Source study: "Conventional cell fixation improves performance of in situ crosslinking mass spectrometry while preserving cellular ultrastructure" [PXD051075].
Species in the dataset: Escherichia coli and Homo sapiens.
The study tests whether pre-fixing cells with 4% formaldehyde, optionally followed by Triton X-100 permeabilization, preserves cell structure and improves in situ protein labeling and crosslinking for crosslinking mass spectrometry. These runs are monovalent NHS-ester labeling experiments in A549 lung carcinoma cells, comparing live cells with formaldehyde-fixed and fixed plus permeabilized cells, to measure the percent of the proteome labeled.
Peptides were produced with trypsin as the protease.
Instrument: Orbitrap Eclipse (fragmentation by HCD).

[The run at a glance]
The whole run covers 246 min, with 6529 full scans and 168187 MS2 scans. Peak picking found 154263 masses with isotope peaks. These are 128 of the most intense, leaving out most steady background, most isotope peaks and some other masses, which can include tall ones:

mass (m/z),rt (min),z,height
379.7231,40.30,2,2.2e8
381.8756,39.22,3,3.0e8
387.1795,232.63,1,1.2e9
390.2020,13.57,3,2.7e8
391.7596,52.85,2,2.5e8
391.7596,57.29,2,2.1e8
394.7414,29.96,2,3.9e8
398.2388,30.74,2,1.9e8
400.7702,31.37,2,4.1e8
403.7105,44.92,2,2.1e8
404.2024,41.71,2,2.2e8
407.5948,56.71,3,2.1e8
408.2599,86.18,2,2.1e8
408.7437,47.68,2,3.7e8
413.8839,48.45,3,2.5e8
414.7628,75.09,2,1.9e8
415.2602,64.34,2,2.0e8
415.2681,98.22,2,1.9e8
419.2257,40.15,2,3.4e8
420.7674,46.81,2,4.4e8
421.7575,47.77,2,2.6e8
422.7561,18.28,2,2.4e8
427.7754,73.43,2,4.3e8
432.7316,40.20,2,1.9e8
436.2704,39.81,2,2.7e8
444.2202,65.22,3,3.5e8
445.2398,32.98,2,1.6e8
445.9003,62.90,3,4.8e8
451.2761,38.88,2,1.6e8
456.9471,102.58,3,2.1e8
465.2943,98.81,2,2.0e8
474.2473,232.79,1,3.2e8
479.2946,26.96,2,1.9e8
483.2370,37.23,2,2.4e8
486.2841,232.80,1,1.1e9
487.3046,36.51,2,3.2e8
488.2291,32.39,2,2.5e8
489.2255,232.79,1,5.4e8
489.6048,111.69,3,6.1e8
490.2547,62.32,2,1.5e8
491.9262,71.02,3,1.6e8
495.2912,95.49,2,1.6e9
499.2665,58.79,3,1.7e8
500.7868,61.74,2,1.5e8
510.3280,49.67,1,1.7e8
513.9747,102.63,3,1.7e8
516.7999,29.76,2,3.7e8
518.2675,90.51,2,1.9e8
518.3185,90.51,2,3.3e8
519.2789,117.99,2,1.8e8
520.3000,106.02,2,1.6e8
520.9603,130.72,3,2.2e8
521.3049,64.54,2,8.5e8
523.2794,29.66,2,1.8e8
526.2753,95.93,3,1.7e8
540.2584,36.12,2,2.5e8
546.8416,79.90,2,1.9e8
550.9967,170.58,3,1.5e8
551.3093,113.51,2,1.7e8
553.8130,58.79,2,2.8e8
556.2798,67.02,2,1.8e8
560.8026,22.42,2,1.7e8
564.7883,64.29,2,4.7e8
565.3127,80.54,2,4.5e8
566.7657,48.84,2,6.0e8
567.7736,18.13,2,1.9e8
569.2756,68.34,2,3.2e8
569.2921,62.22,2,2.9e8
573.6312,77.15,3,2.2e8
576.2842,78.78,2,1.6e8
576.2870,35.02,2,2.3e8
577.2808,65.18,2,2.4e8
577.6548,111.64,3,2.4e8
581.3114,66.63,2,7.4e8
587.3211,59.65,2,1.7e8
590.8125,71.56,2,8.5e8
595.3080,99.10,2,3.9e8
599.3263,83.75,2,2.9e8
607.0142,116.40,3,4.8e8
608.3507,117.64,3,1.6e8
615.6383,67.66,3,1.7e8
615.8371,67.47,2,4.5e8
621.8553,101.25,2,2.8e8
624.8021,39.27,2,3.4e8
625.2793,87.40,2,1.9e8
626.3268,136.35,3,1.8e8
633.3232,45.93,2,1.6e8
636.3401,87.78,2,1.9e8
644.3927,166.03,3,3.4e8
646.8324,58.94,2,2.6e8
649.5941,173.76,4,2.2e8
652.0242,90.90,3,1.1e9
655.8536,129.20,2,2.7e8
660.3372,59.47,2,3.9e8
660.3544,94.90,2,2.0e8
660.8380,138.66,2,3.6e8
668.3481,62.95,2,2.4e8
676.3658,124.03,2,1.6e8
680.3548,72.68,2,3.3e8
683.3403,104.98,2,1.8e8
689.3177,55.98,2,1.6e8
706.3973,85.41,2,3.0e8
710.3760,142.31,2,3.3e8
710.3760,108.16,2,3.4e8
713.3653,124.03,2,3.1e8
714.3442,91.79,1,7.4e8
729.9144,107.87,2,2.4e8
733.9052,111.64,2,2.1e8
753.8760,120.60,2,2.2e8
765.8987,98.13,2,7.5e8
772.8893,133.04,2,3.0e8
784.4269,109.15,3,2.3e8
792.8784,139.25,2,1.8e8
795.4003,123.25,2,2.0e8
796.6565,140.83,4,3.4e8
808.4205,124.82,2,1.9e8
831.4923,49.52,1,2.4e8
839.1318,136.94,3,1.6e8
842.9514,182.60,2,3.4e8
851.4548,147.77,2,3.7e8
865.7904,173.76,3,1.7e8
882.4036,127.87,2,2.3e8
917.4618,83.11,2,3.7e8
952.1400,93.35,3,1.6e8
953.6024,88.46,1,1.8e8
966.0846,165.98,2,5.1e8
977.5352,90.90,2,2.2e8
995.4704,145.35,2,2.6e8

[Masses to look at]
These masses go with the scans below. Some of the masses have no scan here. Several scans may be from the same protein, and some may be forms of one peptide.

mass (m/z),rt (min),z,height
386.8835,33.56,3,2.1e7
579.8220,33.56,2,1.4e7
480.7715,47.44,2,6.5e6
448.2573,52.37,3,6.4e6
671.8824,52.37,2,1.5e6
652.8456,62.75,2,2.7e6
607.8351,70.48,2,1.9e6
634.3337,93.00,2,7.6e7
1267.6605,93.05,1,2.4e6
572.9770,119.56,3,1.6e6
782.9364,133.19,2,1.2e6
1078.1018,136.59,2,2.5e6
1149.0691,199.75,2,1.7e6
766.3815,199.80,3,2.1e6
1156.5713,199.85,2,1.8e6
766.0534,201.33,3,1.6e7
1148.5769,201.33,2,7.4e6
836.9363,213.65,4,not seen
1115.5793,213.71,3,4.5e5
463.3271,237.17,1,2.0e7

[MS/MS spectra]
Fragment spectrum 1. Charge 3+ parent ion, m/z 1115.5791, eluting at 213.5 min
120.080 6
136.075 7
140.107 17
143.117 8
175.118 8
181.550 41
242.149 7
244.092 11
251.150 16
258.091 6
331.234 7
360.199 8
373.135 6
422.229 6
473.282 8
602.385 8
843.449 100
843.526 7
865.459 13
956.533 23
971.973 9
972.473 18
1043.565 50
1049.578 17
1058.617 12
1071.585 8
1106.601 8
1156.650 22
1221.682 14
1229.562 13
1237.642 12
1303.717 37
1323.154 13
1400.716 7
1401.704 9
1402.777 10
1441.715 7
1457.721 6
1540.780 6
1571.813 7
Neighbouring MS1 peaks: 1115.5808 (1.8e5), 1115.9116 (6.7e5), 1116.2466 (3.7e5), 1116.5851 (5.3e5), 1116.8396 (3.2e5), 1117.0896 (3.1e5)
Possible identities:
- IHPVSTMVK(prop)GMYGIENEVFLSLPC(cam)ILNAR	highly likely
Assignments: 120.080 -> imm F | 136.075 -> imm Y | 175.118 -> y1 | 242.149 -> internal-K(prop)G | 244.092 -> internal-EN | 251.150 -> b2 | 258.091 -> internal-PC(cam) | 360.199 -> y3 | 373.135 -> internal-ENE | 422.229 -> y7 2+ | 473.282 -> y4 | 843.449 -> y7 | 865.459 -> b8 | 956.533 -> y8 | 971.973 -> b17 2+ | 972.473 -> b17 2+ iso1 | 1043.565 -> y9 | 1049.578 -> b9 | 1106.601 -> b10 | 1156.650 -> y10 | 1237.642 -> b11 | 1303.717 -> y11 | 1400.716 -> b12 | 1402.777 -> y12 | 1457.721 -> b13

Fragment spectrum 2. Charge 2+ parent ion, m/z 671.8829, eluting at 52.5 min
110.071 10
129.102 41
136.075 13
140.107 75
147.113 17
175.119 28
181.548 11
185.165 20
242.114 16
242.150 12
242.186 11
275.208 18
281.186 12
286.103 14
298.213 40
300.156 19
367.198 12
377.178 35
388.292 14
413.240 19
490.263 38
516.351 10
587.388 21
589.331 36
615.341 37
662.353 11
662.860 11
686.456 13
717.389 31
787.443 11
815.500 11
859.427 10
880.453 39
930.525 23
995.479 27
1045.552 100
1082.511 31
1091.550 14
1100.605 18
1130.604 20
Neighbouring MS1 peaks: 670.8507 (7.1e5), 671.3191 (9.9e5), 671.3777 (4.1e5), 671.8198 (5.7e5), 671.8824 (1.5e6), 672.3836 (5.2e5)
Possible identities:
- LK(prop)DDEVAQLKK	highly likely
Assignments: 129.102 -> y1-H2O | 147.113 -> y1 | 275.208 -> y2 | 281.186 -> b2-NH3 | 298.213 -> b2 | 300.156 -> internal-EVA | 388.292 -> y3 | 413.240 -> b3 | 516.351 -> y4 | 587.388 -> y5 | 615.341 -> y10 2+ | 686.456 -> y6 | 815.500 -> y7 | 930.525 -> y8 | 1045.552 -> y9

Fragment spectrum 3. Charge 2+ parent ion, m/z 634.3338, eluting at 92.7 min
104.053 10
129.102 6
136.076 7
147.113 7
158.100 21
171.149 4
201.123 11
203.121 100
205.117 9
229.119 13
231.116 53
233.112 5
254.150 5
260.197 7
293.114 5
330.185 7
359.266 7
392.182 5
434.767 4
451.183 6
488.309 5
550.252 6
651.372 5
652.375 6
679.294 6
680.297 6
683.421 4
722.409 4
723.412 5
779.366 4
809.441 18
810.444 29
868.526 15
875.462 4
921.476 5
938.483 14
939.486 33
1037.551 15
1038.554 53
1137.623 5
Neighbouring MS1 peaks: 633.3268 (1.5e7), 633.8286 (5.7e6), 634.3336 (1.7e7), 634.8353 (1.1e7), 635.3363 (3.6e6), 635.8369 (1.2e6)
Possible identities:
- MVVESAYEVIK	almost certain
Assignments: 104.053 -> imm M | 129.102 -> y1-H2O | 136.076 -> imm Y | 147.113 -> y1 | 201.123 -> internal-VE-CO | 203.121 -> a2 | 229.119 -> internal-VE | 231.116 -> b2 | 260.197 -> y2 | 293.114 -> internal-YE | 330.185 -> b3 | 359.266 -> y3 | 392.182 -> internal-YEV | 451.183 -> internal-ESAY | 488.309 -> y4 | 651.372 -> y5 | 722.409 -> y6 | 809.441 -> y7 | 938.483 -> y8 | 1037.551 -> y9

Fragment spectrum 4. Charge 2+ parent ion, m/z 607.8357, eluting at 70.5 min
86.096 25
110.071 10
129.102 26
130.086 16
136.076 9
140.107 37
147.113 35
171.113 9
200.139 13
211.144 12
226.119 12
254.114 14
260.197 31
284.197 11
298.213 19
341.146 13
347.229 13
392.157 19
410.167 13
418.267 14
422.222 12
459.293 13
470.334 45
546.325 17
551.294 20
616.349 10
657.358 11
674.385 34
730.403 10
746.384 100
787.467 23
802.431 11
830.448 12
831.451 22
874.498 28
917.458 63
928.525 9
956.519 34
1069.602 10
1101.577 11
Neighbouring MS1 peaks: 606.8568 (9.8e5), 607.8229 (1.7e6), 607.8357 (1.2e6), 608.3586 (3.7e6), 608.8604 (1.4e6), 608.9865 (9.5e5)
Relative to scan 2, the neutral mass is about 128.09 Da lighter. Shared peaks include scan 2's b2 and y1. Moved by the same mass, divided by the ion's charge: scan 2's y3 to 260.197 (y2 here), y5 to 459.293 (y4 here), y8 to 802.431 (y7 here), y9 to 917.458 (y8 here), y10 2+ to 551.294 (y9 2+ here).
Possible identities:
- LK(prop)DDEVAQLK	highly likely
Assignments: 86.096 -> imm L/I | 129.102 -> y1-H2O | 130.086 -> y1-NH3 | 147.113 -> y1 | 260.197 -> y2 | 298.213 -> b2 | 459.293 -> y4 | 551.294 -> y9 2+ | 802.431 -> y7 | 917.458 -> y8 | 1101.577 -> y9

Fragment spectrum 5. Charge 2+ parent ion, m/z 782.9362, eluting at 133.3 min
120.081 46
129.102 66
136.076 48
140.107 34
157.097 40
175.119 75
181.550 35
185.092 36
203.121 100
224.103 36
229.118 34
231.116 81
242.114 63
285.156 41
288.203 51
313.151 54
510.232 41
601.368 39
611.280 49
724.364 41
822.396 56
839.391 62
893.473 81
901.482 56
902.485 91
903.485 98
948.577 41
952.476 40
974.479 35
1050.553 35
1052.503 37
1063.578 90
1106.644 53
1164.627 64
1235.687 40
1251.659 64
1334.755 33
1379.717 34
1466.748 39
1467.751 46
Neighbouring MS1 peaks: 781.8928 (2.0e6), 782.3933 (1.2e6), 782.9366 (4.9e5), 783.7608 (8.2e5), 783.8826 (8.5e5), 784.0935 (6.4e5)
Possible identities:
- MVVESAYEVIK(prop)LK	less likely
- MVVESAYEVIKLK(prop)	less likely
Assignments, assuming the first: 129.102 -> y1-H2O | 136.076 -> imm Y | 203.121 -> a2 | 231.116 -> b2 | 948.577 -> y7 | 1106.644 -> y9 | 1235.687 -> y10 | 1334.755 -> y11

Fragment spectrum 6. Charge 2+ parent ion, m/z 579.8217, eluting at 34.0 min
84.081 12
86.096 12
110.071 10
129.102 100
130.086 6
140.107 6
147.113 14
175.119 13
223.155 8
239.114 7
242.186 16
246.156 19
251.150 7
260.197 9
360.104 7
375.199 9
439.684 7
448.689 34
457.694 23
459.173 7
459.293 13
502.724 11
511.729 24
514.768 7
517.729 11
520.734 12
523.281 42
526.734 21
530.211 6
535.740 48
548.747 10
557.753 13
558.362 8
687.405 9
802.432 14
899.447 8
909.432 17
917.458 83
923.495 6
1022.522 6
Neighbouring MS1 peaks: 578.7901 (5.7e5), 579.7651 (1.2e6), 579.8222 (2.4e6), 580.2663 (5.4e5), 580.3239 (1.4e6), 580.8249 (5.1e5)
Compared with scan 4, this peptide measures about 56.03 Da lighter. Recurring here: that scan's y1, y2, y4, y7 and y8. Shifted by that mass, divided by the ion's charge: that scan's b2 to 242.186, y9 2+ to 523.281.
Possible identities:
- LKDDEVAQLK	almost certain
Assignments: 84.081 -> imm K-NH3 | 86.096 -> imm L/I | 129.102 -> y1-H2O | 130.086 -> y1-NH3 | 147.113 -> y1 | 242.186 -> b2 | 260.197 -> y2 | 360.104 -> internal-DDE | 459.173 -> internal-DDEV | 459.293 -> y4 | 514.768 -> y9-NH3 2+ | 523.281 -> y9 2+ | 558.362 -> y5 | 687.405 -> y6 | 802.432 -> y7 | 899.447 -> b8 | 917.458 -> y8

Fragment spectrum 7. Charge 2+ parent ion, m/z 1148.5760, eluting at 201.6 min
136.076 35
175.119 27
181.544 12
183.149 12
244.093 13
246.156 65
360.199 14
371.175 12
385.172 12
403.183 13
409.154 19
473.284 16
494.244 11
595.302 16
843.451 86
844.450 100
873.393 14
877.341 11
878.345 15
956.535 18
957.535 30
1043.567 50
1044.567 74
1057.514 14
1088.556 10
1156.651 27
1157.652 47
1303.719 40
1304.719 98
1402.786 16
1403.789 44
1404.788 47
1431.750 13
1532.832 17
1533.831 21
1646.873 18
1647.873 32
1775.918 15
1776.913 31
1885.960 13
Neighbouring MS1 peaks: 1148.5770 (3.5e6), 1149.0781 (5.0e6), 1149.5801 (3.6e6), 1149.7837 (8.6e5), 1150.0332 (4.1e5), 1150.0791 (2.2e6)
Relative to scan 1, the neutral mass is about 1048.58 Da lighter. Shared peaks include scan 1's y3, y4, y7, y8, y9, y10, y11 and y12.
Possible identities:
- GMYGIENEVFLSLPC(cam)ILNAR	almost certain
Assignments: 136.076 -> imm Y | 175.119 -> y1 | 246.156 -> y2 | 360.199 -> y3 | 371.175 -> internal-LPC(cam) | 409.154 -> b4 | 473.284 -> y4 | 843.451 -> y7 | 877.341 -> b8-NH3 | 956.535 -> y8 | 1043.567 -> y9 | 1156.651 -> y10 | 1303.719 -> y11 | 1402.786 -> y12

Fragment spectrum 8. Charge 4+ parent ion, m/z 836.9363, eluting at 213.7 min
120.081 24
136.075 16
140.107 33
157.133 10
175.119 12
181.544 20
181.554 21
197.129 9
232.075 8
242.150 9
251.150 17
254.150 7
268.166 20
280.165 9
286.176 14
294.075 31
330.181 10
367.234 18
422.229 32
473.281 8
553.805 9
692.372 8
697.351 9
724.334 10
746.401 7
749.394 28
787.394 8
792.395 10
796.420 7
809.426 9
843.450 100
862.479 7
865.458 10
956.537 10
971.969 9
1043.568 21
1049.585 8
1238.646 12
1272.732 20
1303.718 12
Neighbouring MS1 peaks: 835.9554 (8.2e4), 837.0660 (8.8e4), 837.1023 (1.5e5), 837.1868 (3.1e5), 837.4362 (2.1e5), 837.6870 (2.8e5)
Possible identities:
- IHPVSTMVK(prop)GMYGIENEVFLSLPC(cam)ILNAR	about even
Assignments: 120.081 -> imm F | 136.075 -> imm Y | 175.119 -> y1 | 197.129 -> internal-PV | 242.150 -> internal-K(prop)G | 251.150 -> b2 | 422.229 -> y7 2+ | 473.281 -> y4 | 553.805 -> b10 2+ | 746.401 -> y6 | 843.450 -> y7 | 865.458 -> b8 | 956.537 -> y8 | 971.969 -> b17 2+ | 1043.568 -> y9 | 1049.585 -> b9 | 1303.718 -> y11

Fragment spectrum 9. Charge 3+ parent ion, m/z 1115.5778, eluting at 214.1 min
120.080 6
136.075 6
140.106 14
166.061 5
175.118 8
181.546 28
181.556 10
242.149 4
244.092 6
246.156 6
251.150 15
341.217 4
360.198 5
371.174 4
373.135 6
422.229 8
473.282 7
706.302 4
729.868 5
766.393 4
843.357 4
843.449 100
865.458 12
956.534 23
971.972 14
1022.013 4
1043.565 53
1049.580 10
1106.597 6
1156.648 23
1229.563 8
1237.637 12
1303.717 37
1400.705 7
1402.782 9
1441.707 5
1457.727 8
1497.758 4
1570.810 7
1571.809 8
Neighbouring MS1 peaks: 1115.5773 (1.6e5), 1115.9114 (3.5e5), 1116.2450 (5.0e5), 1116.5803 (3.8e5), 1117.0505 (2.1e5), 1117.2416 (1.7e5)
The same precursor as scan 1. The peaks in common include scan 1's y4, y7, y7 2+, y8, y9, y10, y11 and y12.
Possible identities:
- IHPVSTMVK(prop)GMYGIENEVFLSLPC(cam)ILNAR	highly likely
Assignments: 120.080 -> imm F | 136.075 -> imm Y | 175.118 -> y1 | 242.149 -> internal-K(prop)G | 244.092 -> internal-EN | 246.156 -> y2 | 251.150 -> b2 | 341.217 -> internal-VK(prop)G | 360.198 -> y3 | 371.174 -> internal-LPC(cam) | 373.135 -> internal-ENE | 422.229 -> y7 2+ | 473.282 -> y4 | 766.393 -> b7 | 843.449 -> y7 | 865.458 -> b8 | 956.534 -> y8 | 971.972 -> b17 2+ | 1043.565 -> y9 | 1049.580 -> b9 | 1106.597 -> b10 | 1156.648 -> y10 | 1237.637 -> b11 | 1303.717 -> y11 | 1400.705 -> b12 | 1402.782 -> y12 | 1457.727 -> b13 | 1570.810 -> b14 | 1571.809 -> b14 iso1

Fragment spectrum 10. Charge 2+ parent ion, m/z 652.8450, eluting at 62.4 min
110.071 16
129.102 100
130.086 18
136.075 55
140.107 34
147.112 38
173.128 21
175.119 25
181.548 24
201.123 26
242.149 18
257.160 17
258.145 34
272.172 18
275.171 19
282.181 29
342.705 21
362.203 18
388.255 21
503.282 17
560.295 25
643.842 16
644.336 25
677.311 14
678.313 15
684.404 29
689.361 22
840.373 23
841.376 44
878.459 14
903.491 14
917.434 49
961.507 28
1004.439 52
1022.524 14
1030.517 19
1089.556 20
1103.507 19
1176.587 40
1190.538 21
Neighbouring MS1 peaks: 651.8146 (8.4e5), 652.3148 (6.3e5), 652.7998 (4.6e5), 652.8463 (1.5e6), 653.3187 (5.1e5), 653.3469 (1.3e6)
Possible identities:
- KSADTLWDIQK	almost certain
Assignments: 129.102 -> y1-H2O | 130.086 -> y1-NH3 | 147.112 -> y1 | 257.160 -> y2-H2O | 258.145 -> y2-NH3 | 275.171 -> y2 | 388.255 -> y3 | 503.282 -> y4 | 643.842 -> parent-H2O 2+ | 644.336 -> parent-NH3 2+ | 689.361 -> y5 | 903.491 -> y7 | 917.434 -> b8 | 1030.517 -> b9 | 1089.556 -> y9 | 1176.587 -> y10

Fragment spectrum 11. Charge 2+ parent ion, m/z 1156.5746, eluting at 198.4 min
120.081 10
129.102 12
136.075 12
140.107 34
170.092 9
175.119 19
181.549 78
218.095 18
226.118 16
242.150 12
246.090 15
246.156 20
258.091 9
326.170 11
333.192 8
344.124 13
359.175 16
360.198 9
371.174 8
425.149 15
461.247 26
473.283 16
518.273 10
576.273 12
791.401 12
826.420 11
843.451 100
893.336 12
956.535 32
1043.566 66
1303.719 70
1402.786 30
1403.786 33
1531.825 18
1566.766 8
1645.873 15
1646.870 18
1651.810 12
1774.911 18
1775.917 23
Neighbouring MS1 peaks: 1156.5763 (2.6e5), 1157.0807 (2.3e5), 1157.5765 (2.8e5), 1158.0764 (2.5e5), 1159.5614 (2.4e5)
Compared with scan 7, this peptide measures about 16.00 Da heavier. Shared peaks include that scan's y2, y3, y4, y7, y8, y9, y11 and y12. Shifted by that mass: scan 7's b4 to 425.149.
Possible identities:
- GM(ox)YGIENEVFLSLPC(cam)ILNAR	almost certain
Assignments: 120.081 -> imm F | 136.075 -> imm Y | 175.119 -> y1 | 246.156 -> y2 | 258.091 -> internal-PC(cam) | 360.198 -> y3 | 371.174 -> internal-LPC(cam) | 425.149 -> b4 | 473.283 -> y4 | 826.420 -> y7-NH3 | 843.451 -> y7 | 893.336 -> b8-NH3 | 956.535 -> y8 | 1043.566 -> y9 | 1303.719 -> y11 | 1402.786 -> y12 | 1403.786 -> y12 iso1 | 1531.825 -> y13 | 1645.873 -> y14 | 1646.870 -> y14 iso1 | 1774.911 -> y15 | 1775.917 -> y15 iso1

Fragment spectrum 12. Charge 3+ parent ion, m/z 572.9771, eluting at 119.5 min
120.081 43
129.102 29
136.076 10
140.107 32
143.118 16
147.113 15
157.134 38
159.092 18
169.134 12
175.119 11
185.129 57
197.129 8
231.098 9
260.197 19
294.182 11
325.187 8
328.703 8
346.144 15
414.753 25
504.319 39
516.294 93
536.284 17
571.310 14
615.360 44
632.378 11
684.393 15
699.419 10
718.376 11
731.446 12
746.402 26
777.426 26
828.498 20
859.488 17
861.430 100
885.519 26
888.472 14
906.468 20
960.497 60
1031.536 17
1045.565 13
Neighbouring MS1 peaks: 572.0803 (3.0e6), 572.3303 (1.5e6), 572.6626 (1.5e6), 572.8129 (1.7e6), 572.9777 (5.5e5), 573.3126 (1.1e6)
Possible identities:
- K(prop)SADTLWDIQKDLK	less likely
Assignments: 129.102 -> y1-H2O | 147.113 -> y1 | 157.134 -> a1 | 159.092 -> imm W | 260.197 -> y2 | 325.187 -> b3-H2O | 571.310 -> y9-NH3 2+ | 859.488 -> y7 | 1045.565 -> y8

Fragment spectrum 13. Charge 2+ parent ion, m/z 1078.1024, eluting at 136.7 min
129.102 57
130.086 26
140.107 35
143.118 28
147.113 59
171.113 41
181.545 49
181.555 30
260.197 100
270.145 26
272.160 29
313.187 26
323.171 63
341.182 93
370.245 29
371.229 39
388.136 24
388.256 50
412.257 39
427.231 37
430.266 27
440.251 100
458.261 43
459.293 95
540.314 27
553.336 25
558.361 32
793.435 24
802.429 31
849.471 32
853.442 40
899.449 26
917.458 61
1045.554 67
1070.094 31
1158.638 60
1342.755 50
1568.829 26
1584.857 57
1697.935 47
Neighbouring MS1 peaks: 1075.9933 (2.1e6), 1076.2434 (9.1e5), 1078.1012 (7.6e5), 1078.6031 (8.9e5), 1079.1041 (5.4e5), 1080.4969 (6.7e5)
Against scan 4, the neutral mass is about 940.53 Da heavier. Recurring here: scan 4's y1, y2, y4, y7 and y8.
Possible identities:
- GLTSVINQK(prop)LKDDEVAQLK	highly likely
Assignments: 129.102 -> y1-H2O | 130.086 -> y1-NH3 | 143.118 -> a2 | 147.113 -> y1 | 171.113 -> b2 | 260.197 -> y2 | 272.160 -> b3 | 313.187 -> internal-QK(prop) | 341.182 -> b4-H2O | 370.245 -> y3-H2O | 371.229 -> y3-NH3 | 388.256 -> y3 | 412.257 -> internal-VAQL | 427.231 -> internal-NQK(prop) | 430.266 -> a5 | 440.251 -> b5-H2O | 458.261 -> b5 | 459.293 -> y4 | 540.314 -> internal-INQK(prop) | 553.336 -> b6-H2O | 558.361 -> y5 | 802.429 -> y7 | 849.471 -> y14 2+ | 899.449 -> y8-H2O | 917.458 -> y8 | 1045.554 -> y9 | 1158.638 -> y10 | 1342.755 -> y11 | 1584.857 -> y13 | 1697.935 -> y14

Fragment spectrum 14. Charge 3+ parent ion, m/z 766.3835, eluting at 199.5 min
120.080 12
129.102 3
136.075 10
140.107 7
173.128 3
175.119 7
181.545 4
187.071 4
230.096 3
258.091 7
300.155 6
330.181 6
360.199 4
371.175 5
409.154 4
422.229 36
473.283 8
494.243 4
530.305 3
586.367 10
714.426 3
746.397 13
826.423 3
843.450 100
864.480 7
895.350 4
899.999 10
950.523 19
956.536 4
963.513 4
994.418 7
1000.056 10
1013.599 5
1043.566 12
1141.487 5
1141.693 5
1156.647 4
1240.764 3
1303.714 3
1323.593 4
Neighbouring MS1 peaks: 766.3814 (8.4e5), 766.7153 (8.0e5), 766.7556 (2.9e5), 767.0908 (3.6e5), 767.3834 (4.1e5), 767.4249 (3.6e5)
Compared with scan 7, the neutral mass is about 0.99 Da heavier. The peaks in common include scan 7's y1, y3, y4, y7, y8, y9, y10 and y11.
Possible identities:
- GMYGIEN(deam)EVFLSLPC(cam)ILNAR	highly likely
Assignments: 120.080 -> imm F | 136.075 -> imm Y | 175.119 -> y1 | 230.096 -> internal-PC(cam)-CO | 258.091 -> internal-PC(cam) | 300.155 -> internal-GIE | 360.199 -> y3 | 371.175 -> internal-LPC(cam) | 409.154 -> b4 | 422.229 -> y7 2+ | 473.283 -> y4 | 586.367 -> y5 | 746.397 -> y6 | 826.423 -> y7-NH3 | 843.450 -> y7 | 895.350 -> b8 | 956.536 -> y8 | 994.418 -> b9 | 1043.566 -> y9 | 1141.487 -> b10 | 1156.647 -> y10 | 1303.714 -> y11 | 1323.593 -> b12-H2O

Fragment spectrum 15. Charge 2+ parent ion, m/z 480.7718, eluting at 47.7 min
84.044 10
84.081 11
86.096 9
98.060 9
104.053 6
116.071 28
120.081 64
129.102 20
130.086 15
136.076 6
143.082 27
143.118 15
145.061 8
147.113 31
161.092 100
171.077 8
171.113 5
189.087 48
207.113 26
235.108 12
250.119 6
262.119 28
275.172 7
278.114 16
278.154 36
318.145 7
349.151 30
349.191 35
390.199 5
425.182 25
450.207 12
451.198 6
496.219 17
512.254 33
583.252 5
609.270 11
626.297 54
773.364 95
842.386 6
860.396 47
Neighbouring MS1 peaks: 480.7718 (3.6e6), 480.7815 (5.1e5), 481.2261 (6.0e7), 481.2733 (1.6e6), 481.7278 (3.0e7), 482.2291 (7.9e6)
Relative to scan 13, this peptide measures about 1194.66 Da lighter. Shared peaks include that scan's b2 and y1. Shifted by that mass: that scan's y13 to 390.199 (y3 here).
Possible identities:
- GLTSVIN(deam)QK	about even
Assignments: 84.044 -> imm Q-NH3 | 84.081 -> imm K-NH3 | 86.096 -> imm L/I | 129.102 -> y1-H2O | 130.086 -> y1-NH3 | 143.118 -> a2 | 147.113 -> y1 | 171.113 -> b2 | 275.172 -> y2 | 390.199 -> y3

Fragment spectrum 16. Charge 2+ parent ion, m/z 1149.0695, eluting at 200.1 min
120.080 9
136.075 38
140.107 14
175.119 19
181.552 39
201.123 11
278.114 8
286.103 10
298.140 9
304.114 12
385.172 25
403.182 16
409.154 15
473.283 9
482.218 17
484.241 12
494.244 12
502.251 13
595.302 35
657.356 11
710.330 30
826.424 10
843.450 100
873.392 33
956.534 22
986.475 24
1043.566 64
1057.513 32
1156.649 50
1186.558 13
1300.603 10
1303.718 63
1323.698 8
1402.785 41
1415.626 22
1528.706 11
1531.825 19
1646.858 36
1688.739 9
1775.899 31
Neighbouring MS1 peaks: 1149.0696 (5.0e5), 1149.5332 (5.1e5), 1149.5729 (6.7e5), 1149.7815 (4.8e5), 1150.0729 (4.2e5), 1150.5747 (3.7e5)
The same neutral mass as scan 14, in a different charge state. Recurring here: that scan's b4, y1, y4, y7, y8, y9, y10 and y11.
Possible identities:
- GMYGIEN(deam)EVFLSLPC(cam)ILNAR	almost certain
Assignments: 120.080 -> imm F | 136.075 -> imm Y | 175.119 -> y1 | 201.123 -> internal-LS | 409.154 -> b4 | 473.283 -> y4 | 826.424 -> y7-NH3 | 843.450 -> y7 | 956.534 -> y8 | 1043.566 -> y9 | 1156.649 -> y10 | 1303.718 -> y11 | 1402.785 -> y12 | 1531.825 -> y13 | 1646.858 -> y14 | 1775.899 -> y15

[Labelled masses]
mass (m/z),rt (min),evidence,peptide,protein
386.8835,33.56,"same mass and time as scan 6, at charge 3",LKDDEVAQLK,LDHB
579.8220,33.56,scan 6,LKDDEVAQLK,LDHB
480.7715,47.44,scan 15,GLTSVIN(deam)QK (uncertain),"LDHB, if the peptide is right"
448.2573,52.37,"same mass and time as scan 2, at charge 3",LK(prop)DDEVAQLKK,LDHB
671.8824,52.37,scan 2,LK(prop)DDEVAQLKK,LDHB
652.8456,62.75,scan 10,KSADTLWDIQK,LDHB
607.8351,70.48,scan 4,LK(prop)DDEVAQLK,LDHB
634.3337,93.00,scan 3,MVVESAYEVIK,LDHB
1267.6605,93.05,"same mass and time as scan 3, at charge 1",MVVESAYEVIK,LDHB
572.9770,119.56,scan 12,K(prop)SADTLWDIQKDLK (only a guess),"LDHB, if the peptide is right"
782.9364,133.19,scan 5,MVVESAYEVIK(prop)LK (only a guess),"LDHB, if the peptide is right"
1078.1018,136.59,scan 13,GLTSVINQK(prop)LKDDEVAQLK,LDHB
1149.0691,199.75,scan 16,GMYGIEN(deam)EVFLSLPC(cam)ILNAR,LDHB
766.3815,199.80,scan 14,GMYGIEN(deam)EVFLSLPC(cam)ILNAR,LDHB
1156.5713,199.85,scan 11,GM(ox)YGIENEVFLSLPC(cam)ILNAR,LDHB
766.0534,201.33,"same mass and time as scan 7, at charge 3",GMYGIENEVFLSLPC(cam)ILNAR,LDHB
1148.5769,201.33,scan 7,GMYGIENEVFLSLPC(cam)ILNAR,LDHB
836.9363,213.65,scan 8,IHPVSTMVK(prop)GMYGIENEVFLSLPC(cam)ILNAR (only a guess),"LDHB, if the peptide is right"
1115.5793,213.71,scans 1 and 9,IHPVSTMVK(prop)GMYGIENEVFLSLPC(cam)ILNAR,LDHB
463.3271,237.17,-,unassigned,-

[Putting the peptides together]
- Scans 1, 2, 3, 4, 6, 7, 9, 10, 11, 13, 14 and 16: 7 peptides of L-lactate dehydrogenase B chain (LDHB, P07195). These scans cover residues 234-244 and 271-329 of its 334 residues. Scans 5, 8, 12 and 15 may belong here too.